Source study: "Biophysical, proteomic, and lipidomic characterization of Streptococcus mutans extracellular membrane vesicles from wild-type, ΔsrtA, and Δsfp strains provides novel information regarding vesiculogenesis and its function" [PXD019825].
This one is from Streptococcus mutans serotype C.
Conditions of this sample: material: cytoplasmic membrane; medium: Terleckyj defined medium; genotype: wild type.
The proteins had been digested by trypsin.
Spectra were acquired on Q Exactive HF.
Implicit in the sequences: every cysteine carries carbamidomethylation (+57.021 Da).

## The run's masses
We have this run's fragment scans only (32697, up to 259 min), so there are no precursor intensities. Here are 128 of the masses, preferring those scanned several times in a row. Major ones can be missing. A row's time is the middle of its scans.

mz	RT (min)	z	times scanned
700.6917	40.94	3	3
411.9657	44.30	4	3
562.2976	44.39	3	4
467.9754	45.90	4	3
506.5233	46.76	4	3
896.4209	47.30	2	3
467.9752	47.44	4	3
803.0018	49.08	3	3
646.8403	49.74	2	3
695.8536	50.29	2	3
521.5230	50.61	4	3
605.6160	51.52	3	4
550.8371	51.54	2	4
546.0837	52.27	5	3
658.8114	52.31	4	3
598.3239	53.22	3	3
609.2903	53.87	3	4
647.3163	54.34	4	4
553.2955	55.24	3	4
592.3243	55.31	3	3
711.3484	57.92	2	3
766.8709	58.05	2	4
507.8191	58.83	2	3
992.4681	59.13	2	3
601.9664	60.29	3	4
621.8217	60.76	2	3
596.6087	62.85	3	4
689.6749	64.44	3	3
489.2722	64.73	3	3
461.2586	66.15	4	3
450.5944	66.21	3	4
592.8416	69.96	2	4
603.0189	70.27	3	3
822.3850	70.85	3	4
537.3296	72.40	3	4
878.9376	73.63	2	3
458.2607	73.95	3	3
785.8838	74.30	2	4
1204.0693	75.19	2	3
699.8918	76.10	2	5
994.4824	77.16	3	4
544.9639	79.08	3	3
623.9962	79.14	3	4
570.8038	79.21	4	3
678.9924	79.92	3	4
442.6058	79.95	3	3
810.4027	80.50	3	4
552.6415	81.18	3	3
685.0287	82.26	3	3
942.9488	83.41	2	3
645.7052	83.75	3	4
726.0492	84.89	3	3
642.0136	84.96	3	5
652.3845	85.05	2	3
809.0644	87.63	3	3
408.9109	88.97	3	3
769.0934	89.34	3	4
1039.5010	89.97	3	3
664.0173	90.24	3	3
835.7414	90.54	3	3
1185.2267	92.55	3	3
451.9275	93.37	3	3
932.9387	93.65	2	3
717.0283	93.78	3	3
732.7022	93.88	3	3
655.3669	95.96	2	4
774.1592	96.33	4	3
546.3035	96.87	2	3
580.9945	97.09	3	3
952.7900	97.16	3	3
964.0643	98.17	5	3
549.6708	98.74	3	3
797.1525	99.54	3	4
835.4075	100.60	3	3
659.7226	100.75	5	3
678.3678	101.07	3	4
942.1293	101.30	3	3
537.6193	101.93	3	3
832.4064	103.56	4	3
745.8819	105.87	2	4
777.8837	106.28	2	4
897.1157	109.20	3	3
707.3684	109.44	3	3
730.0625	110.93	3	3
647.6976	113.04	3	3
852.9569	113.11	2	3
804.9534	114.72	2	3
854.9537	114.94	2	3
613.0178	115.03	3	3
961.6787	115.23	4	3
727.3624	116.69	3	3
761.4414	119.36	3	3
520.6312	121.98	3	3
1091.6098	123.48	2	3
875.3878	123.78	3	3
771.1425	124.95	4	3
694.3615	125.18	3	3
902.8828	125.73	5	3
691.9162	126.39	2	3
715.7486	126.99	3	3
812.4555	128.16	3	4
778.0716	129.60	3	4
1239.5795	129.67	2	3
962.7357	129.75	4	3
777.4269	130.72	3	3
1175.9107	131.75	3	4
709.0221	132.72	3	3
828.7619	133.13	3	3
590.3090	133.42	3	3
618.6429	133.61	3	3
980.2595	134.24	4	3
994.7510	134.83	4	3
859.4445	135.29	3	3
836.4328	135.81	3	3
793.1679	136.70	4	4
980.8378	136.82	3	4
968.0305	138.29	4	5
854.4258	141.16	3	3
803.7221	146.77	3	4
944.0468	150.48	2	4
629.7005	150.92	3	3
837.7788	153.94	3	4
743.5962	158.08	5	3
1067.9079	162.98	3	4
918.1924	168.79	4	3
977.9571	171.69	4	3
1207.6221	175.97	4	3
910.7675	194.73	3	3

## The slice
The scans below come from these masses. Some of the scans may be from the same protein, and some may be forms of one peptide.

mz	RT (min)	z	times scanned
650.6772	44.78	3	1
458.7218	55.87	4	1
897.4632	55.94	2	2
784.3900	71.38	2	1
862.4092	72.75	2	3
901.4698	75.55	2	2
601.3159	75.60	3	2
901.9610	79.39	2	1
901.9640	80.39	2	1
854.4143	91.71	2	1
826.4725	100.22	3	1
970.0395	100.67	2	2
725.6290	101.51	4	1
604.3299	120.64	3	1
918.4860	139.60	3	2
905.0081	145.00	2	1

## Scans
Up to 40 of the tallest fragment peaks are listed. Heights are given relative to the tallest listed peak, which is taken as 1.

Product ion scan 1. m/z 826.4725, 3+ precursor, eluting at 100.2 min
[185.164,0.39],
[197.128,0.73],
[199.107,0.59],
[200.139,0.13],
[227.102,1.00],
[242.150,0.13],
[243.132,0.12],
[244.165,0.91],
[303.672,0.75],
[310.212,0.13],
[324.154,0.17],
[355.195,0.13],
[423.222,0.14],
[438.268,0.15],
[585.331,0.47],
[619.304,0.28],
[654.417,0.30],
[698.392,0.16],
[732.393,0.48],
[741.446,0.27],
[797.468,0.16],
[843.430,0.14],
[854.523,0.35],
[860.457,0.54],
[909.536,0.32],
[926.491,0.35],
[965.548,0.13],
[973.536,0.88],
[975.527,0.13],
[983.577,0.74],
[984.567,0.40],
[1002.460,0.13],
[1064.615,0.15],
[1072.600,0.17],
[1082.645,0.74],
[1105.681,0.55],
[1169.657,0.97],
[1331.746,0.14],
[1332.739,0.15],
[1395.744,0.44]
Annotation: internal VP 197.128, internal PE-CO 199.107, b2 200.139, internal PE 227.102, internal IQ 242.150, internal LE 243.132, y2 244.165, internal PVI 310.212, internal PEP 324.154, y3-H2O 355.195, internal VPEP 423.222, internal PVIQ 438.268, y10++ 585.331, y5 619.304, b6 654.417, y12++ 698.392, y6 732.393, b7 741.446, y7-NH3 843.430, b8 854.523, y7 860.457, y8-CH4SO 909.536, b9-H2O 965.548, y8 973.536, b9 983.577, b10-H2O 1064.615, y9 1072.600, b10 1082.645, y10 1169.657, y12-CH4SO 1331.746, y12-CH4SO M+1 1332.739, y12 1395.744
Peptide call: AKVILESIEVPEPVIQLM(+15.99)VEPK [near certain]

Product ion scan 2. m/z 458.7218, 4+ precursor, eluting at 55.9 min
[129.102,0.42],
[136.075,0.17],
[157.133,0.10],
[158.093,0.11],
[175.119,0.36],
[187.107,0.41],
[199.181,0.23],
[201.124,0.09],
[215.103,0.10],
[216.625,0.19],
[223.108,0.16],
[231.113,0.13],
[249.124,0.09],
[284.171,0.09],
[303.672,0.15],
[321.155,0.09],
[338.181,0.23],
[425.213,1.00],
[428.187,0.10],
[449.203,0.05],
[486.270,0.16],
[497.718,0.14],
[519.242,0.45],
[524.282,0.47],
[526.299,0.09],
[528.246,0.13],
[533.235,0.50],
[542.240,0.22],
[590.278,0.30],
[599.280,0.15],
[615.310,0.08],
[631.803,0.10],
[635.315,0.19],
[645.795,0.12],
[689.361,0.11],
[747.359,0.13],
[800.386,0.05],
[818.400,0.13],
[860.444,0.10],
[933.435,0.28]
Annotation: immonium Y 136.075, y1-NH3 158.093, y1 175.119, internal VS 187.107, a2 249.124, y2-NH3 321.155, y2 338.181, y3 425.213, b4-H2O 486.270, b9-H2O++ 497.718, y4 524.282, b10-H2O++ 533.235, b10++ 542.240, y5-NH3 635.315, b12-H2O++ 645.795
Peptide call: EFKVEANVGAPQVSYR with a calcium ion in place of two protons (+37.947 Da) (unlocalised) [toss-up]

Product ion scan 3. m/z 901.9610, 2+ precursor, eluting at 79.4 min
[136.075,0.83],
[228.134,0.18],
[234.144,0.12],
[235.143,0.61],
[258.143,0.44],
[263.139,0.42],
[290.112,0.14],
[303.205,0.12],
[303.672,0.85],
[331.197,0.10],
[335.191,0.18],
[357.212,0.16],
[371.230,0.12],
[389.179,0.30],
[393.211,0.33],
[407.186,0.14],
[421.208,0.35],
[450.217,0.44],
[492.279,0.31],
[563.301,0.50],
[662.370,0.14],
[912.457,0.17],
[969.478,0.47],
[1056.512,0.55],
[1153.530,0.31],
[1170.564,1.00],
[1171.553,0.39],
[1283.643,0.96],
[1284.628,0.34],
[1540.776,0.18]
Annotation: immonium Y 136.075, internal LN 228.134, y2 234.144, a2 235.143, internal SGI 258.143, b2 263.139, y3 335.191, b4-H2O 389.179, b4 407.186, internal YSGI 421.208, y4 450.217, y5 563.301, y6 662.370, y8 912.457, y9 969.478, y10 1056.512, y11-NH3 1153.530, y11 1170.564, y12 1283.643, y15 1540.776
Peptide call: VYSGILNSGSYVLN(+0.98)TSK [near certain]

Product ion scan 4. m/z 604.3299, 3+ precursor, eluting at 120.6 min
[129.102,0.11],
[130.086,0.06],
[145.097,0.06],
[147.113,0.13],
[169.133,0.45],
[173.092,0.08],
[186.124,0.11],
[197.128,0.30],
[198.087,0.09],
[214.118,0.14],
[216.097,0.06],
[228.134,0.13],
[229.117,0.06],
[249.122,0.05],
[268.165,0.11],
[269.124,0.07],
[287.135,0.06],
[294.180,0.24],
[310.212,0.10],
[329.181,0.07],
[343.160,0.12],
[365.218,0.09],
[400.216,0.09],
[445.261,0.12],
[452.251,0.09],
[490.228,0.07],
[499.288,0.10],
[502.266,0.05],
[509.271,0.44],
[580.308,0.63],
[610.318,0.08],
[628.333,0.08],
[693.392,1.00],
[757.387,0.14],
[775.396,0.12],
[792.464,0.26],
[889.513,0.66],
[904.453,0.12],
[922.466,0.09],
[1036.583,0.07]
Annotation: y1-H2O 129.102, y1-NH3 130.086, a2 145.097, y1 147.113, internal PV-CO 169.133, b2 173.092, internal NV-CO 186.124, internal PV 197.128, internal AGS-H2O 198.087, internal NV 214.118, internal AGS 216.097, internal IN 228.134, internal VE 229.117, b3-H2O 268.165, internal AGSA 287.135, y2 294.180, internal PVL 310.212, internal TIN 329.181, internal NVE 343.160, y3 365.218, b4 400.216, y9++ 445.261, y4 452.251, internal NVEF 490.228, b5 499.288, y5 509.271, y6 580.308, b6-H2O 610.318, b6 628.333, y7 693.392, b7-H2O 757.387, b7 775.396, y8 792.464, y9 889.513, b8-H2O 904.453, b8 922.466, y10 1036.583
Peptide call: ATINVEFFPVLAGSAFK [near certain]

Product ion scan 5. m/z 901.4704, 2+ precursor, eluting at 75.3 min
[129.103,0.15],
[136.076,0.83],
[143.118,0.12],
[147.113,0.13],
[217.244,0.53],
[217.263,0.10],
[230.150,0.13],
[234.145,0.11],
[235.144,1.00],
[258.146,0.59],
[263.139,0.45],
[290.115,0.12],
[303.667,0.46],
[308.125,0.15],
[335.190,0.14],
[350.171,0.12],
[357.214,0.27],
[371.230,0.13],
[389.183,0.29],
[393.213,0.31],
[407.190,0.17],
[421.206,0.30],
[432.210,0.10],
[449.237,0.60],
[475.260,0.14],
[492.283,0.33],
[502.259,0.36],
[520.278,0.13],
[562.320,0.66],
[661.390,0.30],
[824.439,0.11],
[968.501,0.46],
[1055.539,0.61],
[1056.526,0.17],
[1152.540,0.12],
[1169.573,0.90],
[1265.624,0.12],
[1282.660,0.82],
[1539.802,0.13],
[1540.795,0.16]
Relative to scan 3, this peptide measures about 0.98 Da lighter. The peaks in common include that scan's b2, b4, y2 and y3. Moved by the same mass: scan 3's y4 to 449.237, y5 to 562.320, y6 to 661.390, y9 to 968.501, y10 to 1055.539.
Annotation: y1-H2O 129.103, immonium Y 136.076, y1 147.113, y2 234.145, a2 235.144, internal SGI 258.146, b2 263.139, internal YSG-H2O 290.115, internal YSG 308.125, y3 335.190, b3 350.171, internal SGIL 371.230, b4-H2O 389.183, b4 407.190, internal YSGI 421.206, y4-NH3 432.210, y4 449.237, a5 492.283, b5-H2O 502.259, b5 520.278, y5 562.320, y6 661.390, y7 824.439, y9 968.501, y10 1055.539, y11-NH3 1152.540, y11 1169.573, y12-NH3 1265.624, y12 1282.660, y15 1539.802, y15 M+1 1540.795
Peptide call: VYSGILNSGSYVLNTSK [near certain]

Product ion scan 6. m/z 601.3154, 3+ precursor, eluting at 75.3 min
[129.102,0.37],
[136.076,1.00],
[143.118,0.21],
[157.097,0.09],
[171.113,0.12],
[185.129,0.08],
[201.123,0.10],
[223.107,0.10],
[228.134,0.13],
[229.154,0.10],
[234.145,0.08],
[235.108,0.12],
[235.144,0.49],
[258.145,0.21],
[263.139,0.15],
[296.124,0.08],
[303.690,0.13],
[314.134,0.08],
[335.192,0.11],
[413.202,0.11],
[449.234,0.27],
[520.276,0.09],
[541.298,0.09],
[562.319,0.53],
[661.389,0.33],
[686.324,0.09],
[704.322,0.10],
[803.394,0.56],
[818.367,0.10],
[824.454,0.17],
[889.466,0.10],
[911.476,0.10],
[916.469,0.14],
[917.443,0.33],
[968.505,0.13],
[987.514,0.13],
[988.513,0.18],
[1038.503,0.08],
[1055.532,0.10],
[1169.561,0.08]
The same neutral mass as scan 5, in a different charge state and at about the same time. Recurring here: that scan's y2, y3, y4, y5, y6, y7, y9 and y10.
Annotation: y1-H2O 129.102, immonium Y 136.076, internal GI-CO 143.118, internal GI 171.113, internal LN 228.134, y2 234.145, a2 235.144, internal SGI 258.145, b2 263.139, y3 335.192, y4 449.234, b5 520.276, y5 562.319, y6 661.389, y7 824.454, y8 911.476, y9 968.505, y10-NH3 1038.503, y10 1055.532
Peptide call: VYSGILNSGSYVLNTSK [near certain]

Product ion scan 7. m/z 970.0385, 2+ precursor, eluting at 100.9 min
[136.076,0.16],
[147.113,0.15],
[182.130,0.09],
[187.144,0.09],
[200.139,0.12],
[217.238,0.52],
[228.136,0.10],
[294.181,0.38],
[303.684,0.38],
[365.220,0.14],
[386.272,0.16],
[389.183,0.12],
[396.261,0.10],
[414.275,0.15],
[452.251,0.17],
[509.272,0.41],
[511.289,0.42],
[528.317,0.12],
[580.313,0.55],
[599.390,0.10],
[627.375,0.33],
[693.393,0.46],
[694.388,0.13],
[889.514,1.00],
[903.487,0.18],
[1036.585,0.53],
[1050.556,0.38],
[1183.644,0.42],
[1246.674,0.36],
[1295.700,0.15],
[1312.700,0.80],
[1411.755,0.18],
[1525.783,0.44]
Relative to scan 4, the neutral mass is about 128.09 Da heavier. The peaks in common include scan 4's y2, y3, y4, y5, y6, y7, y9 and y10. Shifted by that mass: scan 4's b4 to 528.317 (b5 here), b5 to 627.375 (b6 here), b7 to 903.487 (b8 here), b8 to 1050.556 (b9 here).
Annotation: y1 147.113, b2-H2O 182.130, b2 200.139, internal IN 228.136, y2 294.181, y3 365.220, b4-H2O 396.261, b4 414.275, y4 452.251, y5 509.272, b5-NH3 511.289, b5 528.317, y6 580.313, a6 599.390, b6 627.375, y7 693.393, y9 889.514, b8 903.487, y10 1036.585, b9 1050.556, y11 1183.644, b11 1246.674, y12 1312.700, y13 1411.755, y14 1525.783
Peptide call: KATINVEFFPVLAGSAFK [near certain]

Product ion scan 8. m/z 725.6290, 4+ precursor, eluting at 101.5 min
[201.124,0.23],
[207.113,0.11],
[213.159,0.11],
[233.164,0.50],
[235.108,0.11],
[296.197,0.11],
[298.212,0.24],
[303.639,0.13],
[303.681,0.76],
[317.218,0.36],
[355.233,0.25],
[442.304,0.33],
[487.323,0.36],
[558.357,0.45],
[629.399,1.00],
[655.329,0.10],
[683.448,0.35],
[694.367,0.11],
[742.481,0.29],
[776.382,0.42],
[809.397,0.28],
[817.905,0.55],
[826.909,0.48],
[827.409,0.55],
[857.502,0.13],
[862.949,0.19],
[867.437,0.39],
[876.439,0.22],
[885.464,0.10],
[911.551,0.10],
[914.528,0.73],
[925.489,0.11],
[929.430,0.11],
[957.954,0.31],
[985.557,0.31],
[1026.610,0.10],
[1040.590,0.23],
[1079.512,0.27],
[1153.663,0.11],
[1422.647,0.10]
Annotation: internal TV 201.124, internal YA-CO 207.113, internal YA 235.108, y3 317.218, b3 355.233, y5 487.323, y6 558.357, y7 629.399, b6 694.367, y8 742.481, b13++ 776.382, b7 809.397, b14-H2O++ 817.905, b14++ 826.909, b14++ M+1 827.409, y9 857.502, b15-H2O++ 867.437, b15++ 876.439, y10 914.528, y11 985.557, b19++ 1079.512
Peptide call: ILQMHAN(+0.98)SRQEIETVYAGDIAAAVGLK [very likely]

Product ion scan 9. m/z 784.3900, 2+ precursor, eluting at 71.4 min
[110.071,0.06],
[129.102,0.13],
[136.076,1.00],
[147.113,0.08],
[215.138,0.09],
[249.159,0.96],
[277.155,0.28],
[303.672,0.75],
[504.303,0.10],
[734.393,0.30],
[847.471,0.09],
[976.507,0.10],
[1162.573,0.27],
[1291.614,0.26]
Annotation: y1-H2O 129.102, immonium Y 136.076, y1 147.113, internal IT 215.138, a2 249.159, b2 277.155, y4 504.303, y6 734.393, y7 847.471, y8 976.507, y10 1162.573, y11 1291.614
Peptide call: YLEGEEITETE(+14.02)LK [likely]; YLEGEEITE(+14.02)TELK [long shot]
Same sequence; the site is what is uncertain.

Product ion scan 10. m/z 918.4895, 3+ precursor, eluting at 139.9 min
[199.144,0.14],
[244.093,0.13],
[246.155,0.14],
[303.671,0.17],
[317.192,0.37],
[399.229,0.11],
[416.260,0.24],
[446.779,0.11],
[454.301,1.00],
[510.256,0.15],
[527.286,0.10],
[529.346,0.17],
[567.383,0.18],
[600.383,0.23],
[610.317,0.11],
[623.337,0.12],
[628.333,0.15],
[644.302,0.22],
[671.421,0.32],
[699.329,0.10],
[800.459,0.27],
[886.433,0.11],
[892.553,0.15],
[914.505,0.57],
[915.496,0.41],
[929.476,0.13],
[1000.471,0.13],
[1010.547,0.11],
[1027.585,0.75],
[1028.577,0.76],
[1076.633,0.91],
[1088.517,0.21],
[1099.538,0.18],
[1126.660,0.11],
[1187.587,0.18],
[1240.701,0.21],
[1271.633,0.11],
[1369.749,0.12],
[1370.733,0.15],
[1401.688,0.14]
Annotation: b4 399.229, y8++ 446.779, y4 454.301, internal PSPLD 510.256, b5 527.286, y5 567.383, internal PSPLDI 623.337, y8 892.553, b9-NH3 1000.471, y10 1076.633, b10 1088.517, b11 1187.587, b13 1401.688
Peptide call: NKGVQMMLDAVVDYLPSPLDIPPIK [very likely]
Another precursor seems to contribute: VVAQQTPGFVGADLENVLNEAALVAAR [z=3] - b2 199.144, y2 246.155, y3 317.192, y4 416.260, y5 529.346, y6 600.383, y7 671.421, y8 800.459, y9 914.505, y10 1027.585, y11 1126.660, y12 1240.701, y13 1369.749

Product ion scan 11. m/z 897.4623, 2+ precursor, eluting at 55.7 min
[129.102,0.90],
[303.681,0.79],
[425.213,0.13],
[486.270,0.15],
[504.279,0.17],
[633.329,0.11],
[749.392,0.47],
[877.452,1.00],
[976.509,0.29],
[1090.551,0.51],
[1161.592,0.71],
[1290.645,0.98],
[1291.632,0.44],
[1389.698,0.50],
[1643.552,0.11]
Annotation: y3 425.213, b4-H2O 486.270, b4 504.279, b5 633.329, y6 749.392, y8 877.452, y9 976.509, y10 1090.551, y11 1161.592, y12 1290.645, y13 1389.698
Peptide call: EFKVEANVGAPQVSYR [near certain]

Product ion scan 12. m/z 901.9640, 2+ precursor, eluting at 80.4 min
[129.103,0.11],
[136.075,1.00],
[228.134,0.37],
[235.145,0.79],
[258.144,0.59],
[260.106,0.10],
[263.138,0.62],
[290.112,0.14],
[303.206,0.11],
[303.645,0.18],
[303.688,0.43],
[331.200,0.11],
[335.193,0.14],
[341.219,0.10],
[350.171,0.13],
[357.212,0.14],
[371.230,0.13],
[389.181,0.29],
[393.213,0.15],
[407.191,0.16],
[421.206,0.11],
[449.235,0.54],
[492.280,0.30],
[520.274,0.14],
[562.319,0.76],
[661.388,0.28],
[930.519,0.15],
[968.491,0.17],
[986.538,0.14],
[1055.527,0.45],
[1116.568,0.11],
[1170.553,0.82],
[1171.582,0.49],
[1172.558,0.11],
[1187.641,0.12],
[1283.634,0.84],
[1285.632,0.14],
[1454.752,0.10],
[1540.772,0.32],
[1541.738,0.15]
Same precursor as scan 3. A modification may sit on another residue here, which would move the fragments between the two sites. Shared peaks include that scan's b2, b4, y3, y11, y12 and y15.
Annotation: y1-H2O 129.103, immonium Y 136.075, internal LN 228.134, a2 235.145, internal SGI 258.144, b2 263.138, y3 335.193, b3 350.171, internal SGIL 371.230, b4-H2O 389.181, b4 407.191, internal YSGI 421.206, y4 449.235, a5 492.280, b5 520.274, y5 562.319, y6 661.388, y9 968.491, y10 1055.527, y11 1170.553, y12 1283.634, y15 1540.772
Peptide call: VYSGILN(+0.98)SGSYVLNTSK [near certain]

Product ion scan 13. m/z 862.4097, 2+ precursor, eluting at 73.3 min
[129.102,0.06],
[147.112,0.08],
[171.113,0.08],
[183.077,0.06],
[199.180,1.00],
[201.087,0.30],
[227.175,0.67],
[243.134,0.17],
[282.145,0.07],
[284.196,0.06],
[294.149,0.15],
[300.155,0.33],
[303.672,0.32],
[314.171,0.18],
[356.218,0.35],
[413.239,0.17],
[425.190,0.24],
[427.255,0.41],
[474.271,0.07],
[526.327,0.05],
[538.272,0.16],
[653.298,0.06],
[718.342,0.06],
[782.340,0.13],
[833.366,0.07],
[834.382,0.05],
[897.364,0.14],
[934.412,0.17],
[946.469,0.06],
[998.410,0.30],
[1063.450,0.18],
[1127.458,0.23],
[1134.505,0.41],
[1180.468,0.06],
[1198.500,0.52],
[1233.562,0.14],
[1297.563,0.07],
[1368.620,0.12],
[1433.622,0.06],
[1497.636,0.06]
Annotation: y1-H2O 129.102, y1 147.112, internal AV 171.113, internal EA-H2O 183.077, a2 199.180, internal EA 201.087, b2 227.175, internal IE 243.134, internal EAV-H2O 282.145, y2 294.149, internal EAV 300.155, internal IEA 314.171, b3 356.218, internal IEAV 413.239, y3 425.190, b4 427.255, y4-CH4SO 474.271, b5 526.327, y4 538.272, y5 653.298, y6-CH4SO 718.342, y6 782.340, y7-CH4SO 833.366, y7 897.364, y8-CH4SO 934.412, y8 998.410, y9 1127.458, y10 1198.500, y11-CH4SO 1233.562, y11 1297.563, y13 1497.636
Peptide call: LIEAVAETDEDLMM(+15.99)K [very likely]

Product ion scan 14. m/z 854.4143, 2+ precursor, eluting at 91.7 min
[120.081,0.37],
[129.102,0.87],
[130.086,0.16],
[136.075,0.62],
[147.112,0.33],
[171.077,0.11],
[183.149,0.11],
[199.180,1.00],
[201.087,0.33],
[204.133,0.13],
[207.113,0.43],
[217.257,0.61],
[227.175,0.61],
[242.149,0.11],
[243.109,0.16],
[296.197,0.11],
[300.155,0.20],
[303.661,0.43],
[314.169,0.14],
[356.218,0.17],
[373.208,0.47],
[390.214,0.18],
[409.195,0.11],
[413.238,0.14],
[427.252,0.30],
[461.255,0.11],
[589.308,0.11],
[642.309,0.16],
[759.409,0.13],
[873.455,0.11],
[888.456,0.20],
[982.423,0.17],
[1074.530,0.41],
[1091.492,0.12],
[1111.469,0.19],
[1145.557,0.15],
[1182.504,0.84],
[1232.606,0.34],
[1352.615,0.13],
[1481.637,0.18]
Relative to scan 13, this peptide measures about 15.99 Da lighter. Recurring here: scan 13's b2, b3, b4 and y1. Shifted by that mass: scan 13's y3 to 409.195, y8 to 982.423, y9 to 1111.469, y10 to 1182.504, y13 to 1481.637.
Annotation: y1-H2O 129.102, y1-NH3 130.086, y1 147.112, a2 199.180, b2 227.175, internal AVA 242.149, internal EAV 300.155, internal IEA 314.169, b3 356.218, y3 409.195, internal IEAV 413.238, b4 427.252, y8 982.423, y9 1111.469, y10 1182.504, y12 1352.615, y13 1481.637
Peptide call: LIEAVAETDEDLMMK [near certain]

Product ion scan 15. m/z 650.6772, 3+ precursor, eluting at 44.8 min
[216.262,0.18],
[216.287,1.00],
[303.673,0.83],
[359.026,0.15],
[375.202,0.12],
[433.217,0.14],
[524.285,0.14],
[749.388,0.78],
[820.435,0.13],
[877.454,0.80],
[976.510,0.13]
Compared with scan 11, this peptide measures about 156.10 Da heavier. The peaks in common include that scan's y6, y8 and y9.
Annotation: y6++ 375.202, b3 433.217, y4 524.285, y6 749.388, y7 820.435, y8 877.454, y9 976.510
Peptide call: REFKVEANVGAPQVSYR [very likely]

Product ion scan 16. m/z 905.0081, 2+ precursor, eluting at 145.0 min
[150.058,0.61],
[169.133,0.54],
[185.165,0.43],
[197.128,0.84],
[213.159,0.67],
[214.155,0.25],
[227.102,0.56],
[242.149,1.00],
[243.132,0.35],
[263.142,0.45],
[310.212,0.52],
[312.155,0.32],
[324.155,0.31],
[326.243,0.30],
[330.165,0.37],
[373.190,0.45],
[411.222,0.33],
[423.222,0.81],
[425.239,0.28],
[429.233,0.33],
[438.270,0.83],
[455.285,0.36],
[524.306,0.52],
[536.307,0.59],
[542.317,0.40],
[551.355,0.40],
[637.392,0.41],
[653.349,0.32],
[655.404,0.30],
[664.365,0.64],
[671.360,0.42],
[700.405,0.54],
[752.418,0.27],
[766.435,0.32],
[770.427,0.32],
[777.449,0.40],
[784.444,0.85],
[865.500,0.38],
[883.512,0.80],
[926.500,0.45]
Annotation: y1 150.058, internal VP-CO 169.133, a2 185.165, internal VP 197.128, b2 213.159, internal IQ-CO 214.155, internal PE 227.102, internal IQ 242.149, internal LE 243.132, y2 263.142, internal PVI 310.212, internal LES-H2O 312.155, internal PEP 324.155, b3 326.243, internal LES 330.165, y3-H2O 373.190, internal VPEP 423.222, internal SIEV 429.233, internal PVIQ 438.270, b4 455.285, b5-H2O 524.306, internal PEPVI 536.307, b5 542.317, internal PVIQL 551.355, b6-H2O 637.392, b6 655.404, internal PEPVIQ 664.365, y6 700.405, b7-H2O 766.435, b7 784.444, b8-H2O 865.500, b8 883.512, y8 926.500
Peptide call: VILESIEVPEPVIQLM [near certain]

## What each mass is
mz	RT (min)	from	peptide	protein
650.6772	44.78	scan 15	REFKVEANVGAPQVSYR	fusA
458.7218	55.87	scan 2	EFKVEANVGAPQVSYR, carrying a calcium ion in place of two protons (+37.947 Da) at an undetermined site (only a guess)	fusA, if the peptide is right
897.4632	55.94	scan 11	EFKVEANVGAPQVSYR	fusA
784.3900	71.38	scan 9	YLEGEEITETE(+14.02)LK (site uncertain)	fusA
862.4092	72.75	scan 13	LIEAVAETDEDLMM(+15.99)K	fusA
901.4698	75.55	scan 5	VYSGILNSGSYVLNTSK	fusA
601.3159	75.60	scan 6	VYSGILNSGSYVLNTSK	fusA
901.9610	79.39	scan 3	VYSGILNSGSYVLN(+0.98)TSK	fusA
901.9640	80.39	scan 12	VYSGILN(+0.98)SGSYVLNTSK	fusA
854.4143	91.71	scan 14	LIEAVAETDEDLMMK	fusA
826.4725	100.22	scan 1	AKVILESIEVPEPVIQLM(+15.99)VEPK	fusA
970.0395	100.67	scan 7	KATINVEFFPVLAGSAFK	fusA
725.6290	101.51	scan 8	ILQMHAN(+0.98)SRQEIETVYAGDIAAAVGLK	fusA
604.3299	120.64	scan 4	ATINVEFFPVLAGSAFK	fusA
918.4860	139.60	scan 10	NKGVQMMLDAVVDYLPSPLDIPPIK	fusA
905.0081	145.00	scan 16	VILESIEVPEPVIQLM	fusA

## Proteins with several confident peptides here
- Scans 1, 3, 4, 5, 6, 7, 8, 9, 10, 11, 12, 13, 14, 15 and 16: 11 peptides of Elongation factor G (fusA, Q8DVV4). These scans cover residues 214-241, 246-288, 329-345, 354-380, 393-414 and 466-482 of its 693 residues. Scan 2 may belong here too.